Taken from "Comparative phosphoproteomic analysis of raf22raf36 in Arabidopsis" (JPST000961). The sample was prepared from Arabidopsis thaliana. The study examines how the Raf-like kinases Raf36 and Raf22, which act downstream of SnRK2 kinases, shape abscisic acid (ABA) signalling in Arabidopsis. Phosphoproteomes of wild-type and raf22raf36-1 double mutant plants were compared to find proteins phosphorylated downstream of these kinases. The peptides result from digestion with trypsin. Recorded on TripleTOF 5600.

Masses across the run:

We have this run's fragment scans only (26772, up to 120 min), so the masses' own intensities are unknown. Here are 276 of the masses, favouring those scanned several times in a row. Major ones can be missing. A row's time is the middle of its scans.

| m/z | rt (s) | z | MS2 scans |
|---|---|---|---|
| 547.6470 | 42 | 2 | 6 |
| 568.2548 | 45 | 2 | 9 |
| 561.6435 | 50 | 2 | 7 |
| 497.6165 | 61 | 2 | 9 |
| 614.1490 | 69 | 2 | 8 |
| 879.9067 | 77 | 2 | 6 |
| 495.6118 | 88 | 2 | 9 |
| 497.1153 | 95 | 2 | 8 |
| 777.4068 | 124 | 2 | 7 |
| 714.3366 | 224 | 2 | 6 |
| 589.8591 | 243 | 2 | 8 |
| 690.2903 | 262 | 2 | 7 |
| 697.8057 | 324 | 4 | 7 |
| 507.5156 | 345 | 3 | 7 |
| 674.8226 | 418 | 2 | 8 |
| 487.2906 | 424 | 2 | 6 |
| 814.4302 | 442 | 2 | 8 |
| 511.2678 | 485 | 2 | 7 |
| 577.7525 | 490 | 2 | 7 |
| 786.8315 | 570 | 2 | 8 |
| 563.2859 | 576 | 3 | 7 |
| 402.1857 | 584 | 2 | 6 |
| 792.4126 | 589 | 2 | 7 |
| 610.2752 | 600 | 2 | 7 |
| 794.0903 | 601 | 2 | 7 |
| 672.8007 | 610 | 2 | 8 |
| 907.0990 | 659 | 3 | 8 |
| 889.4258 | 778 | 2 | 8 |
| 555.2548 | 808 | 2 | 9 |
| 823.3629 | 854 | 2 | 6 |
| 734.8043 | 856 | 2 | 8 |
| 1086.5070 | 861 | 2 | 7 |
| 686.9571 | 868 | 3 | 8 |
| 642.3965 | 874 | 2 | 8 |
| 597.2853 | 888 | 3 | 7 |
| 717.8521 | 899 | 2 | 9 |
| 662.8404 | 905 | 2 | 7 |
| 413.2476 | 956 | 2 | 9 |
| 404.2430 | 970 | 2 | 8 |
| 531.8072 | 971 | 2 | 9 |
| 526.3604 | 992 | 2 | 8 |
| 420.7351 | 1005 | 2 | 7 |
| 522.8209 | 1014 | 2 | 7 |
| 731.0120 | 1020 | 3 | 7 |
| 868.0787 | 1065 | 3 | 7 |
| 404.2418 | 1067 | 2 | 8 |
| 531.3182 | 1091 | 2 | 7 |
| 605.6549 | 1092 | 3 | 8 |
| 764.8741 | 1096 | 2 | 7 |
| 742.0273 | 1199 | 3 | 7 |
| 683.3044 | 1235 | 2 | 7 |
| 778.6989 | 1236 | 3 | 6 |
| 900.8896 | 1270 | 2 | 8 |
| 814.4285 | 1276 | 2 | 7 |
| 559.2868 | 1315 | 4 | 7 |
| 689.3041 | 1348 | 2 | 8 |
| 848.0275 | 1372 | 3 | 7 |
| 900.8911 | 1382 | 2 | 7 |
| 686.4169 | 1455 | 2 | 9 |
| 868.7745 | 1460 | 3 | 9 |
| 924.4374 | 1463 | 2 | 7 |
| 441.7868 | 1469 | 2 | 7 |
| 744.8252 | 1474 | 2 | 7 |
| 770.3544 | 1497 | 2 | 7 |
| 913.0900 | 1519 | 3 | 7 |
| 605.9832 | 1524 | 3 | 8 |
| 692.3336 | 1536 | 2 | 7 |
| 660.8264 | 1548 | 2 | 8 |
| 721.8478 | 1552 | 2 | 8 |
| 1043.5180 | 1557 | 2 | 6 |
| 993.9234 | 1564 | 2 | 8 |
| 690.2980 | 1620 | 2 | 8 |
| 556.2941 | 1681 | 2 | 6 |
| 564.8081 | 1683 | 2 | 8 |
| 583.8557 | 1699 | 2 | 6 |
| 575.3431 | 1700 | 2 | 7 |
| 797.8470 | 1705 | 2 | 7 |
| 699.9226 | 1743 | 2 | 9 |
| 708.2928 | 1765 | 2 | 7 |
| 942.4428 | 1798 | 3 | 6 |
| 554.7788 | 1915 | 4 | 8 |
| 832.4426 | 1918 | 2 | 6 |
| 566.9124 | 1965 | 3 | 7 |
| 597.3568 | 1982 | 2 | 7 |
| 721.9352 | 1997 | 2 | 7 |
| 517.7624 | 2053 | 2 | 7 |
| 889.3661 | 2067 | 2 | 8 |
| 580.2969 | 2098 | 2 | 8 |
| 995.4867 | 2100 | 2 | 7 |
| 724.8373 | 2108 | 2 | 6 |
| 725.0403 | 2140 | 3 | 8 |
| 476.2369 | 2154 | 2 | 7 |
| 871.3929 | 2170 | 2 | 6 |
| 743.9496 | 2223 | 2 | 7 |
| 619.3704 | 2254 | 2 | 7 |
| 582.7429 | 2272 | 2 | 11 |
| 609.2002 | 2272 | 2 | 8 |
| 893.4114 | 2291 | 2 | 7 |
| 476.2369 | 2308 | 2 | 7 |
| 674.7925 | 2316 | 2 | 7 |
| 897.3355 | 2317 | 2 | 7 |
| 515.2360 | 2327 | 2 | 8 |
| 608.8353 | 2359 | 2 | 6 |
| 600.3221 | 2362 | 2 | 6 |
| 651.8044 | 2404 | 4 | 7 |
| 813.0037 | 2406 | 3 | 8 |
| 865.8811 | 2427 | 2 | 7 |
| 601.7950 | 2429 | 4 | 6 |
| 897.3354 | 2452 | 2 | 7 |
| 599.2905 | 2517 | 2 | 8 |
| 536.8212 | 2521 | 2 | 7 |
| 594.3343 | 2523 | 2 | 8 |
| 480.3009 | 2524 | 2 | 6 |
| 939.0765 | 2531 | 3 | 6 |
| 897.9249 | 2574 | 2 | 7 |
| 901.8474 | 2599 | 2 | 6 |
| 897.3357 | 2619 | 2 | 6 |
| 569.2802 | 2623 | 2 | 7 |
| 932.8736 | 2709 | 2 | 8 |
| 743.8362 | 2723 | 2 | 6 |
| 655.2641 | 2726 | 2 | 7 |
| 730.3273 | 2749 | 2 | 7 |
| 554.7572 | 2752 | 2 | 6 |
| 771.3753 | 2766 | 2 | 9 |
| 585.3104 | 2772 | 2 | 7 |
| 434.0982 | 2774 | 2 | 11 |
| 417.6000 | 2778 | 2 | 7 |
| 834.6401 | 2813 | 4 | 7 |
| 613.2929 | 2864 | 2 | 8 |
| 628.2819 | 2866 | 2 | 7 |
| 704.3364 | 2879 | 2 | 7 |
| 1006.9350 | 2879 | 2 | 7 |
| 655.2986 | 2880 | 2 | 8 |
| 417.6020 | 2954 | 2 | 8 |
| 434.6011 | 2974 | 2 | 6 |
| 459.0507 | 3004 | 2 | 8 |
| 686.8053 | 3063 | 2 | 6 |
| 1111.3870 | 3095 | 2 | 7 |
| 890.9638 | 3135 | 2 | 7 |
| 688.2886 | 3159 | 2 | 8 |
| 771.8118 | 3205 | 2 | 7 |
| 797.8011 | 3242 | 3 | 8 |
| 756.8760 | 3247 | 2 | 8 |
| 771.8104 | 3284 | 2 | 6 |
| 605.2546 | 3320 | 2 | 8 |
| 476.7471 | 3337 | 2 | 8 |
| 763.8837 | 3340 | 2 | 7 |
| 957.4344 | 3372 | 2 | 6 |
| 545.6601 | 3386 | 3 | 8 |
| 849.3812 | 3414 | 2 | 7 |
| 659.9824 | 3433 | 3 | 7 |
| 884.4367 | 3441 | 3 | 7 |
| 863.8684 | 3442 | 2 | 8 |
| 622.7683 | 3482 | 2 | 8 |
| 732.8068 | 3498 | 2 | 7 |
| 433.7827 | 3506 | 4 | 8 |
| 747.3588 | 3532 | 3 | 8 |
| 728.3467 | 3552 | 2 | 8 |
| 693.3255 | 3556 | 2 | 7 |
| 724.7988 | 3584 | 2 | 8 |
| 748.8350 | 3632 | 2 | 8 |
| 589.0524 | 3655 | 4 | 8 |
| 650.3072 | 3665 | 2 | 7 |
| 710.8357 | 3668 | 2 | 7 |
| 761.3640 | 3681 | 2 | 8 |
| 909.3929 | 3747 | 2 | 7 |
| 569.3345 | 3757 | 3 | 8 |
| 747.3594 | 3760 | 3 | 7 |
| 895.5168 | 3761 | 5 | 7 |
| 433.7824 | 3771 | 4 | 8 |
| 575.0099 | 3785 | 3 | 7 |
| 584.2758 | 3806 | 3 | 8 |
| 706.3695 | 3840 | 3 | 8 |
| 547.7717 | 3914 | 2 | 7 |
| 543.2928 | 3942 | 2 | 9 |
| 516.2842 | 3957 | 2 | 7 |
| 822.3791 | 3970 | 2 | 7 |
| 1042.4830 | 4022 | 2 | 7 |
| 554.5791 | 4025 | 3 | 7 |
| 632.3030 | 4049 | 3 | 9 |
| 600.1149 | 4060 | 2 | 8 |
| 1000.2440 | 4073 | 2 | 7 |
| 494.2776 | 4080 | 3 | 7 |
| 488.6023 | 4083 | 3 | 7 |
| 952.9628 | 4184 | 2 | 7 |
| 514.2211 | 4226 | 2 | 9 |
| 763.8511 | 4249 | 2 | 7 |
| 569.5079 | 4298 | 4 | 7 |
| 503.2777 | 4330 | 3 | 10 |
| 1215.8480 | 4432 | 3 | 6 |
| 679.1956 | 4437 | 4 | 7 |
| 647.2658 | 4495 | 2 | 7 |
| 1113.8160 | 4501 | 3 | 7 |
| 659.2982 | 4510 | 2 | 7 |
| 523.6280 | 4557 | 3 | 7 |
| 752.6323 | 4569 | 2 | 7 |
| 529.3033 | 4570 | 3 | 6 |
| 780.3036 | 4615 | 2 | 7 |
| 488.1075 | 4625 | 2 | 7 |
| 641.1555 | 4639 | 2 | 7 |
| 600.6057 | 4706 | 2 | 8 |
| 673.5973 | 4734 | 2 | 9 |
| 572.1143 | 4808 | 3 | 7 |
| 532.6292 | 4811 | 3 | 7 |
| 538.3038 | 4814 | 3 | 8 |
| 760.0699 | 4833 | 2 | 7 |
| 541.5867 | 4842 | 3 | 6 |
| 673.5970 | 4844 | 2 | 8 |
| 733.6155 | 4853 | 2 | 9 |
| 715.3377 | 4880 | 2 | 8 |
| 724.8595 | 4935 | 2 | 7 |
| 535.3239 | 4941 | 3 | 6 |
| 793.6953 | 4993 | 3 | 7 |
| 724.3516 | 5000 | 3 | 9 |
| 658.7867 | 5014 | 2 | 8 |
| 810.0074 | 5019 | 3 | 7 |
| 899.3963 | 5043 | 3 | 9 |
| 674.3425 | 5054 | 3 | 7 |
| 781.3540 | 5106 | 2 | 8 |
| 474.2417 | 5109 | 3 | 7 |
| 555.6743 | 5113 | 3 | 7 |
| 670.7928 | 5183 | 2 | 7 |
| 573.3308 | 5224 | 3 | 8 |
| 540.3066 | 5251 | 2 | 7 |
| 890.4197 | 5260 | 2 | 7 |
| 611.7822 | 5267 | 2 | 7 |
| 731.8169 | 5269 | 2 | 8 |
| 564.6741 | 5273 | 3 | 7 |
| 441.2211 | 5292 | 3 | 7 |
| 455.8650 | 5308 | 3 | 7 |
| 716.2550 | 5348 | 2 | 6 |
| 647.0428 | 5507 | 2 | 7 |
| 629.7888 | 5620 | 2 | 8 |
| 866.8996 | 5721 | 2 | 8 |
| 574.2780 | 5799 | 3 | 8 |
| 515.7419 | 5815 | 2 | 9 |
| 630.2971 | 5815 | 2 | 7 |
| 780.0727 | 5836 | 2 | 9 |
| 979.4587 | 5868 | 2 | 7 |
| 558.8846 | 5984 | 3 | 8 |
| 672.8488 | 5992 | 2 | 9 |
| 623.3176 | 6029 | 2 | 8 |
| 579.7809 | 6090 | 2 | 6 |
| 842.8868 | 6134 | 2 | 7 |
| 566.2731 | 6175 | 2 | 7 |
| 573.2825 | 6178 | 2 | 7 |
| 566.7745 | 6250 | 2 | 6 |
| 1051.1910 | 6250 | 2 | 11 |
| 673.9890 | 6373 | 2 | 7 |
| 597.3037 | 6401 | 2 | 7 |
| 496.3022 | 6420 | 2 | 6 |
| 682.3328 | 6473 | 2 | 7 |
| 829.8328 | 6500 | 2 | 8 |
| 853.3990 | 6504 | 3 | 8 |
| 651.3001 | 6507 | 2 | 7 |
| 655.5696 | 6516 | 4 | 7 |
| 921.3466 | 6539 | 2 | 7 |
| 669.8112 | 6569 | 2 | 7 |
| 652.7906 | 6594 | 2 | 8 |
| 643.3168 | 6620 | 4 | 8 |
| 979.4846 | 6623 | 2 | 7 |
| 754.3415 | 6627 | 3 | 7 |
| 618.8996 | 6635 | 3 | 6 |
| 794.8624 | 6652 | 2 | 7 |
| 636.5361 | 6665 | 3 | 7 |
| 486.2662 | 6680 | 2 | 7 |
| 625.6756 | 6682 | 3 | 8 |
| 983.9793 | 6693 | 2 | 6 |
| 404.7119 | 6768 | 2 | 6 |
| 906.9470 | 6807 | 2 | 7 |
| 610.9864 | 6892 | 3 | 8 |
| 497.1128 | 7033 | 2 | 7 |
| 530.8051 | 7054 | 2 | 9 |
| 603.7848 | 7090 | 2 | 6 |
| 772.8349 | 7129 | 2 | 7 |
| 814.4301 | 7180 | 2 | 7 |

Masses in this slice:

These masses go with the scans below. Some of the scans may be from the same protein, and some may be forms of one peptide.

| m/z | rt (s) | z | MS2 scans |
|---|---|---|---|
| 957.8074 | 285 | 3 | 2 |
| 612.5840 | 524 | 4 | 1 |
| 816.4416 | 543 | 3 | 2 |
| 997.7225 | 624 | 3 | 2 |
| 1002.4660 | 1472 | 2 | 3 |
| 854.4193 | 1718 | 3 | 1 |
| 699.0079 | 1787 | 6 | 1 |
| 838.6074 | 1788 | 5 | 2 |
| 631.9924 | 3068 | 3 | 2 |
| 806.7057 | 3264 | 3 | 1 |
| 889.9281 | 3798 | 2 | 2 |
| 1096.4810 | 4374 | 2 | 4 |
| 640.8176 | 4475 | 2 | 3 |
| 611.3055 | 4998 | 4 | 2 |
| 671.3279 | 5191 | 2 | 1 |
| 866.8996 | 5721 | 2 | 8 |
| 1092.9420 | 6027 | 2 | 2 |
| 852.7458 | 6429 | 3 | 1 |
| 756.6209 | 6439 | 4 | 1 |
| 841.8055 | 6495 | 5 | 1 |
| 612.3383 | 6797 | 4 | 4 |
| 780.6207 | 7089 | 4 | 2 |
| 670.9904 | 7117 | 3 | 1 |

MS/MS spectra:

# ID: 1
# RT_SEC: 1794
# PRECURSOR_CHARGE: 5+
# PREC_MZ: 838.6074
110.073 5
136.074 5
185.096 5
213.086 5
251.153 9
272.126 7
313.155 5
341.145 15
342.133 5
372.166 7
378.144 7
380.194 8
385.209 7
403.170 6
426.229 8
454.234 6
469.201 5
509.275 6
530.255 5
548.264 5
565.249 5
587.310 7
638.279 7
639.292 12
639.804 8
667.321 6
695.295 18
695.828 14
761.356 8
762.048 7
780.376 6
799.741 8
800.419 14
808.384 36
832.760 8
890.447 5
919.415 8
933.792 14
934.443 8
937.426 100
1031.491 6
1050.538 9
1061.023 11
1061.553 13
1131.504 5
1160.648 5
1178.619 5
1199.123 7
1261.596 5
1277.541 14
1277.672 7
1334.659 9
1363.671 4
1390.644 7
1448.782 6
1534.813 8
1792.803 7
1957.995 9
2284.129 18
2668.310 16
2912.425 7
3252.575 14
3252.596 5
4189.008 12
Top candidate: IHEEEGIEPDQLMGDVLYYGDNHSAVVQLHGRPDVEK, 99%
Protein: Thioredoxin-like protein CDSP32, chloroplastic (CDSP32, Q9SGS4)
Ions assigned: imm(H) (110.073), imm(Y) (136.074), PD internal (213.086), b2 (251.153), GDV internal (272.126), PDQ internal (341.145), b3 (380.194), GDVL internal (385.209), PDQL internal (454.234), y5 (587.310), b5 (638.279), b11++ (639.292), b6 (695.295), b12++ (695.828), b13++ (761.356), y20+++ (762.048), y21+++ (799.741), y7 (800.419), b7 (808.384), y22+++ (832.760), b8-H2O (919.415), y25+++ (933.792), b8 (937.426), y19++ (1061.023), b10-H2O (1131.504), y10 (1178.619), y21++ (1199.123), b11 (1277.541), y11 (1277.672), y24++ (1334.659), b12 (1390.644), y14 (1534.813), b16 (1792.803), y18 (1957.995), y20 (2284.129), y24 (2668.310), y26 (2912.425), b29 (3252.575), p (4189.008)

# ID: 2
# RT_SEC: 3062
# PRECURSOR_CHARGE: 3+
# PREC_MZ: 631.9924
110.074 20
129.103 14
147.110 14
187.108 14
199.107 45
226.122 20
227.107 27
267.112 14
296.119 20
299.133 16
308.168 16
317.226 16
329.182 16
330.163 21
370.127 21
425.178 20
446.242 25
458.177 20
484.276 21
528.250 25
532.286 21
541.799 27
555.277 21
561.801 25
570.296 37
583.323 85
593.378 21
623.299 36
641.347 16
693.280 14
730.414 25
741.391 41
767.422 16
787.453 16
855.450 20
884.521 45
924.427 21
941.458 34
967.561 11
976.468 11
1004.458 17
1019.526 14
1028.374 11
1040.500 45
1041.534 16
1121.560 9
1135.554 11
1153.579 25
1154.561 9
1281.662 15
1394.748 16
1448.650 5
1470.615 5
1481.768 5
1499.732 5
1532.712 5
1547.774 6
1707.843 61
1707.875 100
Top candidate: VSPESIQLVSEHAAANNK, 99%
Protein: Adenosine kinase 2 (ADK2, Q9LZG0)
Ions assigned: imm(H) (110.074), y1-H2O (129.103), y1 (147.110), b2 (187.108), SIQ internal (329.182), SEHA internal (425.178), y4 (446.242), PESIQ internal (555.277), b7 (741.391), y9-NH3 (924.427), y9 (941.458), y10 (1040.500), y11 (1153.579), y12 (1281.662), y13 (1394.748), y14 (1481.768), y16 (1707.875)

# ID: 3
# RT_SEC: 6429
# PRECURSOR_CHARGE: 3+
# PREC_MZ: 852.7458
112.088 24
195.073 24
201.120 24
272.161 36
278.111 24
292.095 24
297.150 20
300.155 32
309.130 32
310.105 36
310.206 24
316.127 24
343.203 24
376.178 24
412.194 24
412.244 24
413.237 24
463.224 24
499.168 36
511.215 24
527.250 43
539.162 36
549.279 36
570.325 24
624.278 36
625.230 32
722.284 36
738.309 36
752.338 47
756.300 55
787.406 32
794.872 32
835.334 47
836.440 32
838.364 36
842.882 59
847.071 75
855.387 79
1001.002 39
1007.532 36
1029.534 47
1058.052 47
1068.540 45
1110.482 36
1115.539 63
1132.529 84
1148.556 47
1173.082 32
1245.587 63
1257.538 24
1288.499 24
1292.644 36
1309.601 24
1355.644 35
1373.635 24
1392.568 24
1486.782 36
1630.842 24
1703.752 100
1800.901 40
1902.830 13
Top candidate: NPDDGGSIVQSLQISTM(+15.99)FTHHQK, 99%
Protein: Phospholipase D alpha 1 (PLDALPHA1, Q38882)
Ions assigned: b2-NH3 (195.073), b3-NH3 (310.105), y4 (549.279), b7-H2O (625.230), b8-H2O (738.309), y13++ (787.406), b9-NH3 (838.364), p-NH3+++ (847.071), b9 (855.387), y17++ (1001.002), y18++ (1029.534), y19++ (1058.052), y20++ (1115.539), y9 (1132.529), y21++ (1173.082), y10 (1245.587), y11-H2O (1355.644), y15 (1800.901)

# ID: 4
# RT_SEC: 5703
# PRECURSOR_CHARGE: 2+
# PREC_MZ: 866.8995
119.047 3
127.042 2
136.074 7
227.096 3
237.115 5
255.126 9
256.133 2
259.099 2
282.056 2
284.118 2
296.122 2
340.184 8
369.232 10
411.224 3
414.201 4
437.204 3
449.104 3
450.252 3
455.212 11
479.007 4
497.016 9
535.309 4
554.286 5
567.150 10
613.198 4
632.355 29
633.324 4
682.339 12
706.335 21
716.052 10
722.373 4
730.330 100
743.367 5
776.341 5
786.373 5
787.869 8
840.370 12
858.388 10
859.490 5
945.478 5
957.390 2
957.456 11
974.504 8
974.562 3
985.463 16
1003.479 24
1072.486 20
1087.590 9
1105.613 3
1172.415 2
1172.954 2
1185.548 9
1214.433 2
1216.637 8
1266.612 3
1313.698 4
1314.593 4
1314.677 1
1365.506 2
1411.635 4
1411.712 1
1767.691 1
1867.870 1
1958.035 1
Top candidate: ASYPEIDVQPPS(+79.97)PPR, 99%
Protein: N(6)-adenosine-methyltransferase MT-A70-like (MTA, O82486)
Ions assigned: imm(Y) (136.074), PEI internal (340.184), PEID internal (455.212), PEIDV internal (554.286), y6-H3PO4 (632.355), PEIDVQ internal (682.339), y12++ (706.335), y6 (730.330), b7 (776.341), y13++ (787.869), y7-H2O (840.370), y7 (858.388), y8-H3PO4 (859.490), y8 (957.456), y9-H3PO4 (974.504), b9-H2O (985.463), b9 (1003.479), y9 (1072.486), y10-H3PO4 (1087.590), y11-H3PO4 (1216.637), b12-H3PO4 (1266.612), y12-H3PO4 (1313.698), y11 (1314.593)

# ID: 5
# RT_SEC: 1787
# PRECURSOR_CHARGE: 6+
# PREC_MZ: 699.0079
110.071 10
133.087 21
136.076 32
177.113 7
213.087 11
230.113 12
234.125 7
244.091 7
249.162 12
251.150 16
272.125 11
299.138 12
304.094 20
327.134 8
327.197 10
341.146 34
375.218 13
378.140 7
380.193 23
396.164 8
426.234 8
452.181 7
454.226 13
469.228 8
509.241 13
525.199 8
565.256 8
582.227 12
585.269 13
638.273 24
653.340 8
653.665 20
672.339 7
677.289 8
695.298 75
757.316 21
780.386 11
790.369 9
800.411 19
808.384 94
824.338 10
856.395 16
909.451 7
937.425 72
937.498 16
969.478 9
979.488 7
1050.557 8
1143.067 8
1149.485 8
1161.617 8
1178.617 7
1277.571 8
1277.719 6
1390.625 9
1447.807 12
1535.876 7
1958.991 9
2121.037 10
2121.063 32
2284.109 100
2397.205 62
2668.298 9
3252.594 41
The same neutral mass as scan 1, at another charge and at about the same time. Recurring here: that scan's b6, b7, b8, b12, y7, y10, y20 and y24.
Top candidate: IHEEEGIEPDQLMGDVLYYGDNHSAVVQLHGRPDVEK, 99%
Protein: Thioredoxin-like protein CDSP32, chloroplastic (CDSP32, Q9SGS4)
Ions assigned: imm(H) (110.071), imm(Y) (136.076), PD internal (213.087), DQ internal (244.091), b2 (251.150), GDV internal (272.125), YY-CO internal (299.138), MGD internal (304.094), YY internal (327.134), PDQ internal (341.146), y3 (375.218), b3 (380.193), PDQL internal (454.226), b4 (509.241), PDQLM internal (585.269), b5 (638.273), y18+++ (653.340), b6-H2O (677.289), b6 (695.298), a7 (780.386), b7-H2O (790.369), y7 (800.411), b7 (808.384), b8 (937.425), y8 (937.498), y18++ (979.488), y9 (1050.557), b10 (1149.485), y10-NH3 (1161.617), y10 (1178.617), b11 (1277.571), y11 (1277.719), b12 (1390.625), y13 (1447.807), y19 (2121.037), y20 (2284.109), y21 (2397.205), y24 (2668.298), y29 (3252.594)

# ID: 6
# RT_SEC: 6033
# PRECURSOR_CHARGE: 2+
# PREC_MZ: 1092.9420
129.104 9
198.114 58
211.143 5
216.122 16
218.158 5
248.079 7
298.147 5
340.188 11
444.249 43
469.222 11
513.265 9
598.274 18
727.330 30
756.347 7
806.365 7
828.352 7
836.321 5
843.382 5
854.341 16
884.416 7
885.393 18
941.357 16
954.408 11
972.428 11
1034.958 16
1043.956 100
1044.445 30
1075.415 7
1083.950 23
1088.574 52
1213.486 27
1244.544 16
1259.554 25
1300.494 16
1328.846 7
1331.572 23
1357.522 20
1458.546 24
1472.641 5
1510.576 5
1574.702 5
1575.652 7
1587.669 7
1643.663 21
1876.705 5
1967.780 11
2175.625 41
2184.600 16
Top candidate: PIEEEETGSGSQSGGES(+79.97)PEAK, 99%
Protein: hypothetical protein (AT9943_LOCUS3133, A0A7G2E0N8)
Ions assigned: y1-H2O (129.104), b2 (211.143), b3 (340.188), y4 (444.249), b4 (469.222), y5-H3PO4 (513.265), b5 (598.274), y8-H3PO4 (756.347), b7 (828.352), y8-H2O (836.321), y9-H3PO4 (843.382), y8 (854.341), b8 (885.393), y9 (941.357), b9-H2O (954.408), b9 (972.428), p-H3PO4++ (1043.956), p-H2O++ (1083.950), y12 (1213.486), b12 (1244.544), y14-H3PO4 (1259.554), y13 (1300.494), b13 (1331.572), y14 (1357.522), y15 (1458.546), b17-H3PO4 (1643.663)

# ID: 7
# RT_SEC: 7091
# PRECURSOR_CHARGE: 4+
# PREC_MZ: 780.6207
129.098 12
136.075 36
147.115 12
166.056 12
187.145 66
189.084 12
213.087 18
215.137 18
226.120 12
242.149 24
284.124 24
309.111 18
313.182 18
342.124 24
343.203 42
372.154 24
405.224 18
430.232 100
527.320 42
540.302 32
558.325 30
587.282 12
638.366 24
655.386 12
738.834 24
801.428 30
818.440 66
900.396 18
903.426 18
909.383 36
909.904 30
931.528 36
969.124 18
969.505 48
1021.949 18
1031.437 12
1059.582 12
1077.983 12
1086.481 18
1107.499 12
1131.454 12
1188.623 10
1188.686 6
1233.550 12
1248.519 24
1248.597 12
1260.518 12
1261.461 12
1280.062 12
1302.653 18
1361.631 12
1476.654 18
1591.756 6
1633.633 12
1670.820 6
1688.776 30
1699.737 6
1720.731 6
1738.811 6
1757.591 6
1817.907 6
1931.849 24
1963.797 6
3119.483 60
Top candidate: TLQALQYIQENPDEVC(+305.07)PAGWKPGEK, 90%
Protein: 2-Cys peroxiredoxin BAS1, chloroplastic (BAS1, Q96291)
Ions assigned: imm(Y) (136.075), y1 (147.115), a2 (187.145), PD internal (213.087), b2 (215.137), PAG internal (226.120), LQ internal (242.149), PGE internal (284.124), b3 (343.203), QEN internal (372.154), y4 (430.232), b5 (527.320), y5 (558.325), b6 (655.386), y11++ (738.834), y7 (801.428), b7 (818.440), y14-H2O++ (900.396), y14++ (909.383), b8 (931.528), y23+++ (969.124), y9 (969.505), y16-H2O++ (1021.949), b9 (1059.582), b10 (1188.623), b11 (1302.653), y11 (1476.654), y13 (1720.731), y15 (1931.849)

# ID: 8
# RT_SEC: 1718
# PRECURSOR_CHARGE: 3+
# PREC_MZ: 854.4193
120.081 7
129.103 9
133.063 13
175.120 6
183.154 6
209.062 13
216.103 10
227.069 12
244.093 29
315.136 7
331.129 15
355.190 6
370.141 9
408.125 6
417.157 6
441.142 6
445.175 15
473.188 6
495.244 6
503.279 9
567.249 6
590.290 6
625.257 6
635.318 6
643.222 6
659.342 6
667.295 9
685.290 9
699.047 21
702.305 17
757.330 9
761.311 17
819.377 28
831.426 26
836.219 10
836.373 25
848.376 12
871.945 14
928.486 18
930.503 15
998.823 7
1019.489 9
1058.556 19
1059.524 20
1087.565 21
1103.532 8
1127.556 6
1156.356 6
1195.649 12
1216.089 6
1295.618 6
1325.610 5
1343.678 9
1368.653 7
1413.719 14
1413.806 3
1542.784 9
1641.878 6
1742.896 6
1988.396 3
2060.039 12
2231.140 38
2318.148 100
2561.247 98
Top candidate: DQSGGGGFITVEAFHQVAQETNIR, 99%
Protein: hypothetical protein (AT9943_LOCUS3133, A0A7G2E0N8)
Ions assigned: imm(F) (120.081), y1 (175.120), b2-NH3 (227.069), b2 (244.093), b3 (331.129), b4-H2O (370.141), b5 (445.175), b9 (819.377), y7 (831.426), y15++ (871.945), y16++ (928.486), y8 (930.503), b11 (1019.489), y9 (1058.556), y20++ (1087.565), y12 (1413.719), y13 (1542.784), y15 (1742.896), y18 (2060.039), y21 (2231.140), y22 (2318.148), p (2561.247)

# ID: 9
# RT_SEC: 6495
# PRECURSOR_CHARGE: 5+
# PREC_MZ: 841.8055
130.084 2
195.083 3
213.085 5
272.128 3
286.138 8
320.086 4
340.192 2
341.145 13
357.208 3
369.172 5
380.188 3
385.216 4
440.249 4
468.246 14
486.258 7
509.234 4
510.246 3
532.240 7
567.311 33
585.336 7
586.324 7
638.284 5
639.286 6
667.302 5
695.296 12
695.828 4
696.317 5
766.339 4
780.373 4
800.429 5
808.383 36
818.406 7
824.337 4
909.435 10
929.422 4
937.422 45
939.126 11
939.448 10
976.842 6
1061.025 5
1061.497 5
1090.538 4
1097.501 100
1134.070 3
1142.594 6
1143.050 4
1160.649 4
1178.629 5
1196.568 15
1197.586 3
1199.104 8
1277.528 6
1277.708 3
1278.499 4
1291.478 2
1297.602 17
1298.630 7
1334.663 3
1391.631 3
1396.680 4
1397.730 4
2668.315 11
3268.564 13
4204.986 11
Compared with scan 5, this peptide measures about 15.99 Da heavier. Recurring here: scan 5's b5, b6, b7, b8, y7, y10, y11 and y24.
Top candidate: IHEEEGIEPDQLM(+15.99)GDVLYYGDNHSAVVQLHGRPDVEK, 90%
Protein: Thioredoxin-like protein CDSP32, chloroplastic (CDSP32, Q9SGS4)
Ions assigned: y1-NH3 (130.084), PDQ internal (341.145), y3-H2O (357.208), b3 (380.188), b4 (509.234), b5 (638.284), b11++ (639.286), a6 (667.302), b6 (695.296), b12++ (695.828), y7 (800.429), b7 (808.383), a8 (909.435), b8 (937.422), y25+++ (939.126), y19++ (1061.025), y10 (1178.629), y21++ (1199.104), y11 (1277.708), y24++ (1334.663), y24 (2668.315), b29 (3268.564), p (4204.986)

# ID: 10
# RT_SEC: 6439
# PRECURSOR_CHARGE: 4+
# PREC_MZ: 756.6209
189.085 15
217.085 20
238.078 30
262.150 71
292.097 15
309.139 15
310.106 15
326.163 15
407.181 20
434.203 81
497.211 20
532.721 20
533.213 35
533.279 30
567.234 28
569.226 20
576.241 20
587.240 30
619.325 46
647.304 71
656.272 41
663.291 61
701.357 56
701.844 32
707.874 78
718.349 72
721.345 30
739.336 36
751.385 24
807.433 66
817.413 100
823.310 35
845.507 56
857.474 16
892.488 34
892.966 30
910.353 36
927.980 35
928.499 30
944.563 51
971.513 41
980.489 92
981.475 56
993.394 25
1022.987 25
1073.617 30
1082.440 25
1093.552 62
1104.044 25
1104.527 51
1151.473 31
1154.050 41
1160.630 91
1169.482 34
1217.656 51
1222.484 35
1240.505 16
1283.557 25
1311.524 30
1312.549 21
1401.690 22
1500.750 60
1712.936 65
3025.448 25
Top candidate: DTYRDDGSTASAAVLVGNHLYVANVGDSR, 99%
Protein: Probable protein phosphatase 2C 76 (At5g53140, Q94AT1)
Ions assigned: a2 (189.085), b2 (217.085), y2 (262.150), y4 (434.203), b10-H2O++ (532.721), b10-NH3++ (533.213), b11-H2O++ (576.241), y6 (647.304), b13++ (656.272), y13++ (701.357), y7 (718.349), y15++ (807.433), y8 (817.413), b7 (823.310), y17++ (892.488), b8 (910.353), y18++ (927.980), y19++ (971.513), y9 (980.489), b9-H2O (993.394), b10 (1082.440), y10 (1093.552), b21++ (1104.044), b11-H2O (1151.473), b11 (1169.482), b12-H2O (1222.484), b12 (1240.505), a13 (1283.557), b13 (1311.524), y13 (1401.690), y14 (1500.750), y16 (1712.936)

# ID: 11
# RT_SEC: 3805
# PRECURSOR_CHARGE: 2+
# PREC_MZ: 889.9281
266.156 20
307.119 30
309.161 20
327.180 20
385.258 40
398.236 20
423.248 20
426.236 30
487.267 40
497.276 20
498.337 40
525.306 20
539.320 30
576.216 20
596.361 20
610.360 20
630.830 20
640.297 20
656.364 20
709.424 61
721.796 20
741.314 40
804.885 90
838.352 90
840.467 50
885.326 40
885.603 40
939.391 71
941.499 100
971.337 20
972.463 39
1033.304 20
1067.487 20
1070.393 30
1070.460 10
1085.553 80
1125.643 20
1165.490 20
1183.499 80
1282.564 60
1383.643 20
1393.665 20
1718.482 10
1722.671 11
Top candidate: VAPTQVLMTPSS(+79.97)PQSR, 70% or VAPTQVLMTPS(+79.97)SPQSR, 20%
Protein: AT-hook motif nuclear-localized protein 10 (AHL10, O22812)
Ions assigned (top candidate): PTQV internal (426.236), y4 (487.267), b5 (497.276), PTQVL internal (539.320), b7 (709.424), y14++ (804.885), y7 (838.352), b8 (840.467), y8 (939.391), b9 (941.499), y9-H3PO4 (972.463), y10-H3PO4 (1085.553), y10-H2O (1165.490), y10 (1183.499), y11 (1282.564)

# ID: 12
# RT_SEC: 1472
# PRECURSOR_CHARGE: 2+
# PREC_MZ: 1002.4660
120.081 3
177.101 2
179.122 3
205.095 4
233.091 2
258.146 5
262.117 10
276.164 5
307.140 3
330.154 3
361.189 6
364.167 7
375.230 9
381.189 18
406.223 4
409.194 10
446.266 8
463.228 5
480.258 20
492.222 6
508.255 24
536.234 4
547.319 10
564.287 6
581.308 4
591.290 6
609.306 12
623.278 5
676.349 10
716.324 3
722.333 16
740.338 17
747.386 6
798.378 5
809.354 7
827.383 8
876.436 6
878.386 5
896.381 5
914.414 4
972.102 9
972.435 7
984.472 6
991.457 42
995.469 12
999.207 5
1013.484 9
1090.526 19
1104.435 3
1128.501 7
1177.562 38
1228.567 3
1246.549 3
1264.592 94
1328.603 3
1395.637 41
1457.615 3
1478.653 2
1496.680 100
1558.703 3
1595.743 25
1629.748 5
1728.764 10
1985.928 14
Top candidate: GFGFVTMSSVDEAETAVEK, 99%
Protein: 31 kDa ribonucleoprotein, chloroplastic (CP31A, Q04836)
Ions assigned: imm(F) (120.081), a2 (177.101), b2 (205.095), y2-H2O (258.146), b3 (262.117), y3 (375.230), b4 (409.194), y4 (446.266), a5 (480.258), b5 (508.255), y5 (547.319), a6 (581.308), b6-H2O (591.290), b6 (609.306), y6 (676.349), b7-H2O (722.333), b7 (740.338), y7 (747.386), y15++ (798.378), b8-H2O (809.354), b8 (827.383), y8 (876.436), b9-H2O (896.381), b9 (914.414), y9 (991.457), b10-H2O (995.469), b10 (1013.484), y10 (1090.526), b11 (1128.501), y11 (1177.562), y12 (1264.592), b13 (1328.603), y13 (1395.637), b14 (1457.615), y14-H2O (1478.653), y14 (1496.680), b15 (1558.703), y15 (1595.743), b17 (1728.764)

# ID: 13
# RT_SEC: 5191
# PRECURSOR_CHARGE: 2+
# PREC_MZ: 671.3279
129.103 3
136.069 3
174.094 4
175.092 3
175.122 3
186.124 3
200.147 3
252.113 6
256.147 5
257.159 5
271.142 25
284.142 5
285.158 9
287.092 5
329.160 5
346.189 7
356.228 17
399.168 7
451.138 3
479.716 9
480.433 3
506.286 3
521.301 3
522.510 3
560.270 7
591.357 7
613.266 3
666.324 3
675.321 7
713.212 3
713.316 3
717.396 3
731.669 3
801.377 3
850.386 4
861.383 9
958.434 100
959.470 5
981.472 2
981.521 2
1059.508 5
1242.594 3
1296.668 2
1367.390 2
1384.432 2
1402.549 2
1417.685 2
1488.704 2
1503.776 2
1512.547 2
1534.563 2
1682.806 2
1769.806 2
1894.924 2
Top candidate: VGNLPWDVDNGR, 99%
Protein: 31 kDa ribonucleoprotein, chloroplastic (CP31A, Q04836)
Ions assigned: a2 (129.103), b3 (271.142), GNL internal (285.158), y3-NH3 (329.160), y3 (346.189), PWD internal (399.168), y8++ (479.716), y5 (560.270), y7 (861.383), y8 (958.434), y11 (1242.594)

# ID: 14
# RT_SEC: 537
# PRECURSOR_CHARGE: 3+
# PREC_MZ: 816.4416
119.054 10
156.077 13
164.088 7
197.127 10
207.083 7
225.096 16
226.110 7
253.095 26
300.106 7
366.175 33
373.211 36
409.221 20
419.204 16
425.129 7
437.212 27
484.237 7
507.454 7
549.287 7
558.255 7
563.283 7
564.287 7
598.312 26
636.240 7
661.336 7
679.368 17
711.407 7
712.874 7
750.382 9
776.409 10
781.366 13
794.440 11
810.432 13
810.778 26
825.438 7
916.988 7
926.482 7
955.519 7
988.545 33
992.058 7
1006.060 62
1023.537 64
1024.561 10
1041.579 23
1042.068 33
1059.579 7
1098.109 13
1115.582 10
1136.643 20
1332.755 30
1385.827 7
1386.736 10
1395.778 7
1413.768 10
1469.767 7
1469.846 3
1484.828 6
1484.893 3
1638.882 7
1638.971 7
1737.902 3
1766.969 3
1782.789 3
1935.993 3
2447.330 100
Top candidate: N(+0.98)HLAPFLPSHPVIPTGGIPQPEK, 98%
Protein: Glycine dehydrogenase (decarboxylating) 1, mitochondrial (GLDP1, Q94B78)
Ions assigned: PV internal (197.127), a2 (225.096), b2 (253.095), b3 (366.175), y3 (373.211), b4-H2O (419.204), b4 (437.212), y4-NH3 (484.237), b10-H2O++ (549.287), y5 (598.312), y6 (711.407), b13++ (712.874), b7-H2O (776.409), p-H2O+++ (810.432), p-NH3+++ (810.778), y8 (825.438), b18-NH3++ (916.988), y9 (926.482), y19++ (1006.060), y10 (1023.537), y20++ (1041.579), y21++ (1098.109), b10 (1115.582), y11 (1136.643), y13 (1332.755), y17 (1766.969)

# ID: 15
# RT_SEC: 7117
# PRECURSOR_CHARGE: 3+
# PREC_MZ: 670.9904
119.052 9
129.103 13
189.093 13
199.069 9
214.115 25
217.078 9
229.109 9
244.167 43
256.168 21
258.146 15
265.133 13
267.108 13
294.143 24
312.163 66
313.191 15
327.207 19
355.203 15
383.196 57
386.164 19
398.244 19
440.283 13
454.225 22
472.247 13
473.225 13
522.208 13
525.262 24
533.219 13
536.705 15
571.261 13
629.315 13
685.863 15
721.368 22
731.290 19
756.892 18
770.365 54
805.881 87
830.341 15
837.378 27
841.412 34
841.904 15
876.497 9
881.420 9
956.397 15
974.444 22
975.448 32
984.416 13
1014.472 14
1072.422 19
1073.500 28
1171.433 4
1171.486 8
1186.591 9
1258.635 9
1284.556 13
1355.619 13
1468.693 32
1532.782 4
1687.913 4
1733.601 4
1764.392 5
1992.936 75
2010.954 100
Top candidate: ESLAAALALVHEHEES(+79.97)PK, 99%
Protein: TFIIS central domain-containing protein (C24_LOCUS23187, A0A5S9Y7Q1)
Ions assigned: y1-H2O (129.103), b2-H2O (199.069), b2 (217.078), y2 (244.167), LAA internal (256.168), HE internal (267.108), b3-H2O (312.163), y3-H3PO4 (313.191), LAAA internal (327.207), b4-H2O (383.196), b5-H2O (454.225), b5 (472.247), y4-H2O (522.208), b6-H2O (525.262), y8++ (536.705), y5-H3PO4 (571.261), y11-H3PO4++ (629.315), y12-H3PO4++ (685.863), y13-H3PO4++ (721.368), y14-H3PO4++ (756.892), y13++ (770.365), y14++ (805.881), y7-H3PO4 (837.378), y15++ (841.412), y8-H3PO4 (974.444), y8 (1072.422), y9-H3PO4 (1073.500), y9 (1171.486), y10-H3PO4 (1186.591), y10 (1284.556), y11 (1355.619), y12 (1468.693), p (2010.954)

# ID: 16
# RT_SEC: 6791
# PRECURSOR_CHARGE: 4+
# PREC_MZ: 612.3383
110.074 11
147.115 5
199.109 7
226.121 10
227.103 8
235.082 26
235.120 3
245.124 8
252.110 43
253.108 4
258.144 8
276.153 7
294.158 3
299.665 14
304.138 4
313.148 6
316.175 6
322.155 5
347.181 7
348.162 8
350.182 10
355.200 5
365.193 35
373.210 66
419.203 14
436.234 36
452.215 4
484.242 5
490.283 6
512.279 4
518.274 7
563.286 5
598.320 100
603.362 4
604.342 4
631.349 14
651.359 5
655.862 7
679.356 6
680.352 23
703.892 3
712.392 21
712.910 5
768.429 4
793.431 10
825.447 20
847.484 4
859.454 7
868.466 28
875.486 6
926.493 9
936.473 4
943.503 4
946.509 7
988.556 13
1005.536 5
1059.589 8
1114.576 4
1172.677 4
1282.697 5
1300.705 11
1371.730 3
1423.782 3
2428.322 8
Relative to scan 14, the neutral mass is about 0.98 Da lighter. Shared peaks include that scan's y3, y5, y8 and y9. Moved by the same mass, divided by the ion's charge: that scan's b2 to 252.110, b3 to 365.193, b4 to 436.234, b13++ to 712.392.
Top candidate: NHLAPFLPSHPVIPTGGIPQPEK, 99%
Protein: Glycine dehydrogenase (decarboxylating) 1, mitochondrial (GLDP1, Q94B78)
Ions assigned: imm(H) (110.074), y1 (147.115), PT internal (199.109), PQ internal (226.121), PE internal (227.103), b2-NH3 (235.082), HP internal (235.120), b2 (252.110), y2-H2O (258.144), y2 (276.153), y5++ (299.665), b3-H2O (347.181), b3-NH3 (348.162), y3-H2O (355.200), b3 (365.193), y3 (373.210), b4-NH3 (419.203), b4 (436.234), PQPE internal (452.215), y4-NH3 (484.242), y10++ (512.279), PSHPV internal (518.274), y5 (598.320), b12++ (655.862), PFLPSH internal (679.356), b6 (680.352), b13-NH3++ (703.892), b13++ (712.392), y7 (768.429), b7 (793.431), y8 (825.447), b17-H2O++ (859.454), b17++ (868.466), y17-NH3++ (875.486), y9 (926.493), y10-H2O (1005.536), b10 (1114.576), b13 (1423.782)

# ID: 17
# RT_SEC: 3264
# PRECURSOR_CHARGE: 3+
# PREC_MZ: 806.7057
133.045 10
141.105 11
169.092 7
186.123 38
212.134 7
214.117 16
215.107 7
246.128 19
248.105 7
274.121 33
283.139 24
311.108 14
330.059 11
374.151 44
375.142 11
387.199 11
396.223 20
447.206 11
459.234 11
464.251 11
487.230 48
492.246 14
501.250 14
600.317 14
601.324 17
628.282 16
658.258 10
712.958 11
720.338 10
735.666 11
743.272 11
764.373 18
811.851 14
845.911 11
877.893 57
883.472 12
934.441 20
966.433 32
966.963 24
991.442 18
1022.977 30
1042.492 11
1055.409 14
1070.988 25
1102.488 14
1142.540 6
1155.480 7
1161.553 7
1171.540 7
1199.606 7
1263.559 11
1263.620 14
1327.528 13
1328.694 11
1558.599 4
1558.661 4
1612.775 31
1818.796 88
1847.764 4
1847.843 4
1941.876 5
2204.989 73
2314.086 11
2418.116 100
Top candidate: NVC(+57.02)IIPVSAHGTNPASAAM(+15.99)C(+57.02)GM(+15.99)K, 90%
Protein: Glycine dehydrogenase (decarboxylating) 1, mitochondrial (GLDP1, Q94B78) (or a close relative)
Ions assigned: a2 (186.123), b2 (214.117), NPA internal (283.139), b3 (374.151), a4 (459.234), b4 (487.230), b5 (600.317), y21+++ (735.666), y16++ (811.851), b8 (883.472), y19-CH4SO++ (934.441), y19++ (966.433), y20++ (1022.977), y13 (1327.528), y18 (1818.796), y21 (2204.989)

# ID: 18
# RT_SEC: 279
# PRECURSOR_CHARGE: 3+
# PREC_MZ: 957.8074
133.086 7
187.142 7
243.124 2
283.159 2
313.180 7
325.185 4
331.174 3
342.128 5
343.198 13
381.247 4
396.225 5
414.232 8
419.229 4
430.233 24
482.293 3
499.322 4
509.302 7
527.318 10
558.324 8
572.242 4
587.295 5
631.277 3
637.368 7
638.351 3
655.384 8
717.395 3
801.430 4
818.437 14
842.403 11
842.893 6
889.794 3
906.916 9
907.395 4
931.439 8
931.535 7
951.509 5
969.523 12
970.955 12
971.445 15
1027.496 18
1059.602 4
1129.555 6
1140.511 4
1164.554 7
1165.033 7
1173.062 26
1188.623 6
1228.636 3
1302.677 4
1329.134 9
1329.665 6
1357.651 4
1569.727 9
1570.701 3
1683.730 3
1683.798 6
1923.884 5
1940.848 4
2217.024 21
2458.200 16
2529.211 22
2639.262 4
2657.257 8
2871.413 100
Relative to scan 7, the neutral mass is about 248.05 Da lighter. The peaks in common include scan 7's b8, b9, b10, b11, y4, y5, y7 and y9. Shifted by that mass: that scan's y15 to 1683.798.
Top candidate: TLQALQYIQENPDEVC(+57.02)PAGWKPGEK, 99%
Protein: 2-Cys peroxiredoxin BAS1, chloroplastic (BAS1, Q96291)
Ions assigned: a2 (187.142), b3-H2O (325.185), b3 (343.198), b4-H2O (396.225), b4 (414.232), y4 (430.233), b5-H2O (509.302), b5 (527.318), y5 (558.324), b6-H2O (637.368), b6-NH3 (638.351), b6 (655.384), y7 (801.430), b7 (818.437), y15++ (842.403), y16++ (906.916), b8 (931.535), y9-H2O (951.509), y9 (969.523), y17++ (970.955), y18++ (1027.496), b9 (1059.602), y10 (1129.555), y20-NH3++ (1164.554), y20++ (1173.062), b10 (1188.623), y11 (1228.636), b11 (1302.677), y23++ (1329.134), y12 (1357.651), y14 (1569.727), y15 (1683.798), y17-NH3 (1923.884), y17 (1940.848), y19 (2217.024), y21 (2458.200), y22 (2529.211), y23-H2O (2639.262), y23 (2657.257), p (2871.413)

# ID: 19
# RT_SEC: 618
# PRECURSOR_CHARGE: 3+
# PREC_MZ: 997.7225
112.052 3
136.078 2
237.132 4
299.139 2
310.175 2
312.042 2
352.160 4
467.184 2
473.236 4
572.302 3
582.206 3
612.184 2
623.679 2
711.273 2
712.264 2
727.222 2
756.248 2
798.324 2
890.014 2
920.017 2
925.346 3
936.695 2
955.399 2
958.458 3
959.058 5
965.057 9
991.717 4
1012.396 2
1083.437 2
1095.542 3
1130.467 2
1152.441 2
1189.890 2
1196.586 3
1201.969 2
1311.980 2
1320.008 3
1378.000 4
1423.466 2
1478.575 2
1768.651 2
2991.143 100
Top candidate: VHDDDEDVSS(+79.97)EDENETHNSNAVYYK, 55% or VHDDDEDVSSEDENET(+79.97)HNSNAVYYK, 25% or VHDDDEDVS(+79.97)SEDENETHNSNAVYYK, 15%
Protein: Nitrate reductase [NADH] 2 (NIA2, P11035)
Ions assigned (top candidate): imm(Y) (136.078), b2 (237.132), y2 (310.175), b3 (352.160), b4 (467.184), y3 (473.236), y4 (572.302), b5 (582.206), b8 (925.346), y8 (958.458), p-H3PO4+++ (965.057), p-H2O+++ (991.717), b9 (1012.396), y18++ (1083.437), y9 (1095.542), y10 (1196.586), y22-NH3++ (1311.980), y23++ (1378.000), b12 (1423.466), p (2991.143)

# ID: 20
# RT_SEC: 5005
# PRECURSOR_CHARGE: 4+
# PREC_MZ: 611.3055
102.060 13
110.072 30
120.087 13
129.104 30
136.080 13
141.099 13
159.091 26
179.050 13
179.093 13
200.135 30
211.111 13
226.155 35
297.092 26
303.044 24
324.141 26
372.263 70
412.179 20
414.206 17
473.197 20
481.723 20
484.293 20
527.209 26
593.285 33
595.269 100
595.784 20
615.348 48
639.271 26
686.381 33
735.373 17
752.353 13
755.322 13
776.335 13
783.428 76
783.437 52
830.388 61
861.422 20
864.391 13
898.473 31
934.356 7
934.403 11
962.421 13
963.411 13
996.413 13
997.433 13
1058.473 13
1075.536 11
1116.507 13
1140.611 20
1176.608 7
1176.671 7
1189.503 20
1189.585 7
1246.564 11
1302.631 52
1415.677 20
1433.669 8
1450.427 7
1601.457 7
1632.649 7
Top candidate: NLWHLSHEGDLLEDPANEPKK, 90%
Protein: Conserved oligomeric Golgi complex subunit 2 (AT9943_LOCUS16582, A0A7G2F0N3)
Ions assigned: imm(H) (110.072), y1-H2O (129.104), imm(W) (159.091), b2-NH3 (211.111), PK internal (226.155), y3 (372.263), b3 (414.206), b10++ (595.269), y5 (615.348), y6 (686.381), y7 (783.437), b14++ (830.388), y8 (898.473), y10 (1140.611), b11 (1302.631)

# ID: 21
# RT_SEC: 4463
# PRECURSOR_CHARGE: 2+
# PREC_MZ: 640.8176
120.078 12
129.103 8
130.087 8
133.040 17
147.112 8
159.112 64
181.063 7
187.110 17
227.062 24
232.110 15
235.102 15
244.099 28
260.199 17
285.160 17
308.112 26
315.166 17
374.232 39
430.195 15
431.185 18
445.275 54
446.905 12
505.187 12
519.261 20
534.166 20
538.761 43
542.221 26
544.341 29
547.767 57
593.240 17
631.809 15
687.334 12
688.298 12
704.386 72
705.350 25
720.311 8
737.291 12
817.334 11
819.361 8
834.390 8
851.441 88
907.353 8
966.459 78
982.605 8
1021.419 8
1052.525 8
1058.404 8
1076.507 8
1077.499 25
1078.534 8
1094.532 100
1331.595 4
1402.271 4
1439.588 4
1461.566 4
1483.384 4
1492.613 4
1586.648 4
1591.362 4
Top candidate: SVQDFC(+57.02)VANLK, 99%
Protein: Germin-like protein subfamily 3 member 1 (GLP1, P94040)
Ions assigned: y1-H2O (129.103), y1-NH3 (130.087), y1 (147.112), a2 (159.112), b2 (187.110), y2 (260.199), b3 (315.166), b4 (430.195), y4 (445.275), y9-H2O++ (538.761), y5 (544.341), y9++ (547.767), p-H2O++ (631.809), y6 (704.386), b6 (737.291), y7 (851.441), y8 (966.459), y9-H2O (1076.507), y9-NH3 (1077.499), y9 (1094.532)

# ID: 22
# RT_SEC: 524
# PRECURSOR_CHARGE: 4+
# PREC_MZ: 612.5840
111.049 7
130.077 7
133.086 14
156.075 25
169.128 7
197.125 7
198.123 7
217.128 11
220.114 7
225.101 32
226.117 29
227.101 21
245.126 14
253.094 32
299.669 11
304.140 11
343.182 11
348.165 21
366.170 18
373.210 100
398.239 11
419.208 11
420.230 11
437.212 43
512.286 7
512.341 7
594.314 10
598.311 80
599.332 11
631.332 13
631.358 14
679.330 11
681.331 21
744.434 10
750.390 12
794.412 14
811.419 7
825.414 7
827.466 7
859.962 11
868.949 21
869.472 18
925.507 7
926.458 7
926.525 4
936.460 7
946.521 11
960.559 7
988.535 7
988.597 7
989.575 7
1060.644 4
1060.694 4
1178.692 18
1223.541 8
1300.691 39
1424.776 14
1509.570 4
Same neutral mass as scan 14, in a different charge state and at about the same time. The peaks in common include that scan's b2, b3, b4, y3 and y5.
Top candidate: N(+0.98)HLAPFLPSHPVIPTGGIPQPEK, 90%
Protein: Glycine dehydrogenase (decarboxylating) 1, mitochondrial (GLDP1, Q94B78)
Ions assigned: PQ-CO internal (198.123), a2 (225.101), PQ internal (226.117), b2 (253.094), y5++ (299.669), b3-H2O (348.165), b3 (366.170), y3 (373.210), b4-H2O (419.208), b4 (437.212), y10++ (512.286), y5 (598.311), PSHPVI internal (631.358), b6 (681.331), b7 (794.412), y16++ (827.466), b17-H2O++ (859.962), b17++ (868.949), b18++ (925.507), b13 (1424.776)

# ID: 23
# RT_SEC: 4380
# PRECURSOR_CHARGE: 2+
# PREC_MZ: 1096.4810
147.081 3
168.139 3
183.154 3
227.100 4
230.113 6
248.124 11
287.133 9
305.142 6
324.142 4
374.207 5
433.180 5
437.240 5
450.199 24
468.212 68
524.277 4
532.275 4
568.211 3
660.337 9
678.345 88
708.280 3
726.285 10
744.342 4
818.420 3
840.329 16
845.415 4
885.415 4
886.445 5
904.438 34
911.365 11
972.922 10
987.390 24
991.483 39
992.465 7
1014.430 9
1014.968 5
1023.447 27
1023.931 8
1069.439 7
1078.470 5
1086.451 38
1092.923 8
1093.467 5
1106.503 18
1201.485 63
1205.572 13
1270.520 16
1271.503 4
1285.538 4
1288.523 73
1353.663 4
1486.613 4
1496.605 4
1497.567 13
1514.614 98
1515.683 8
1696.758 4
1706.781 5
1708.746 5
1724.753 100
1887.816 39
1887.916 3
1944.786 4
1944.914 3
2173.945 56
Top candidate: NDNSHGTNFVDSPEPIYGTQ, 99%
Protein: Assimilatory sulfite reductase (ferredoxin), chloroplastic (SIR, Q9LZ66)
Ions assigned: PE internal (227.100), y2-H2O (230.113), y2 (248.124), y3-H2O (287.133), y3 (305.142), PIY internal (374.207), PEPI internal (437.240), y4-H2O (450.199), y4 (468.212), PIYGT internal (532.275), b5 (568.211), y6-H2O (660.337), y6 (678.345), b7-H2O (708.280), b7 (726.285), b8 (840.329), y8 (904.438), b18++ (972.922), b9 (987.390), y9 (991.483), b19-H2O++ (1014.430), b19++ (1023.447), b10-NH3 (1069.439), b10 (1086.451), y10 (1106.503), b11 (1201.485), y11 (1205.572), b12-H2O (1270.520), b12-NH3 (1271.503), b12 (1288.523), a14 (1486.613), b14-H2O (1496.605), b14 (1514.614), a16 (1696.758), b16 (1724.753), b17 (1887.816)

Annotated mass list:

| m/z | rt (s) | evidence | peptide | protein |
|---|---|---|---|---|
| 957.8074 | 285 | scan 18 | TLQALQYIQENPDEVC(+57.02)PAGWKPGEK | BAS1 |
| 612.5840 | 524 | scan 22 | N(+0.98)HLAPFLPSHPVIPTGGIPQPEK | GLDP1 |
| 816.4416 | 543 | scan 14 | N(+0.98)HLAPFLPSHPVIPTGGIPQPEK | GLDP1 |
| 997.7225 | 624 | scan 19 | VHDDDEDVSS(+79.97)EDENETHNSNAVYYK (site uncertain) | NIA2 |
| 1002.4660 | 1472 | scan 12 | GFGFVTMSSVDEAETAVEK | CP31A |
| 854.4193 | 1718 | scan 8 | DQSGGGGFITVEAFHQVAQETNIR | hypothetical protein (A0A7G2E0N8) |
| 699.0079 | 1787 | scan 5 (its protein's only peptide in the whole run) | IHEEEGIEPDQLMGDVLYYGDNHSAVVQLHGRPDVEK | CDSP32 (rests on one peptide) |
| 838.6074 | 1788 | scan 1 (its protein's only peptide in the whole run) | IHEEEGIEPDQLMGDVLYYGDNHSAVVQLHGRPDVEK | CDSP32 (rests on one peptide) |
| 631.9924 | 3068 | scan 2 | VSPESIQLVSEHAAANNK | ADK2 |
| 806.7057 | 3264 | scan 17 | NVC(+57.02)IIPVSAHGTNPASAAM(+15.99)C(+57.02)GM(+15.99)K | GLDP1 (or a close relative) |
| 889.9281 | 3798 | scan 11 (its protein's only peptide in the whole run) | VAPTQVLMTPSS(+79.97)PQSR (site uncertain) | AHL10 (rests on one peptide) |
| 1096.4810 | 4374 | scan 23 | NDNSHGTNFVDSPEPIYGTQ | SIR |
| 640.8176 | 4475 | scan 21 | SVQDFC(+57.02)VANLK | GLP1 |
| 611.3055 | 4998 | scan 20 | NLWHLSHEGDLLEDPANEPKK | Conserved oligomeric Golgi complex subunit 2 (A0A7G2F0N3) |
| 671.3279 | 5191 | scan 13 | VGNLPWDVDNGR | CP31A |
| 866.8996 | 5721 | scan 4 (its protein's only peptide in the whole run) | ASYPEIDVQPPS(+79.97)PPR | MTA (rests on one peptide) |
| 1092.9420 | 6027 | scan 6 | PIEEEETGSGSQSGGES(+79.97)PEAK | hypothetical protein (A0A7G2E0N8) |
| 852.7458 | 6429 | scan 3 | NPDDGGSIVQSLQISTM(+15.99)FTHHQK | PLDALPHA1 |
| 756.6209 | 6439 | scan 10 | DTYRDDGSTASAAVLVGNHLYVANVGDSR | At5g53140 |
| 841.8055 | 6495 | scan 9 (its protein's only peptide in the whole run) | IHEEEGIEPDQLM(+15.99)GDVLYYGDNHSAVVQLHGRPDVEK | CDSP32 (rests on one peptide) |
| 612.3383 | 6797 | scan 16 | NHLAPFLPSHPVIPTGGIPQPEK | GLDP1 |
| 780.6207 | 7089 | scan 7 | TLQALQYIQENPDEVC(+305.07)PAGWKPGEK | BAS1 |
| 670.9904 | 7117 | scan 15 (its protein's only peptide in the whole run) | ESLAAALALVHEHEES(+79.97)PK | TFIIS central domain-containing protein (A0A5S9Y7Q1) (rests on one peptide) |

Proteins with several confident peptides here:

- Scans 6 and 8: 2 peptides of hypothetical protein (AT9943_LOCUS3133, A0A7G2E0N8). These scans cover residues 30-50 and 430-453 of its 599 residues.
- Scans 12 and 13: 2 peptides of 31 kDa ribonucleoprotein, chloroplastic (CP31A, Q04836). These scans cover residues 192-210 and 248-259 of its 329 residues.
- Scans 14, 16, 17 and 22: 2 peptides of Glycine dehydrogenase (decarboxylating) 1, mitochondrial (GLDP1, Q94B78). These scans cover residues 662-684 and 794-816 of its 1037 residues. 1 of the peptides could also come from a close relative.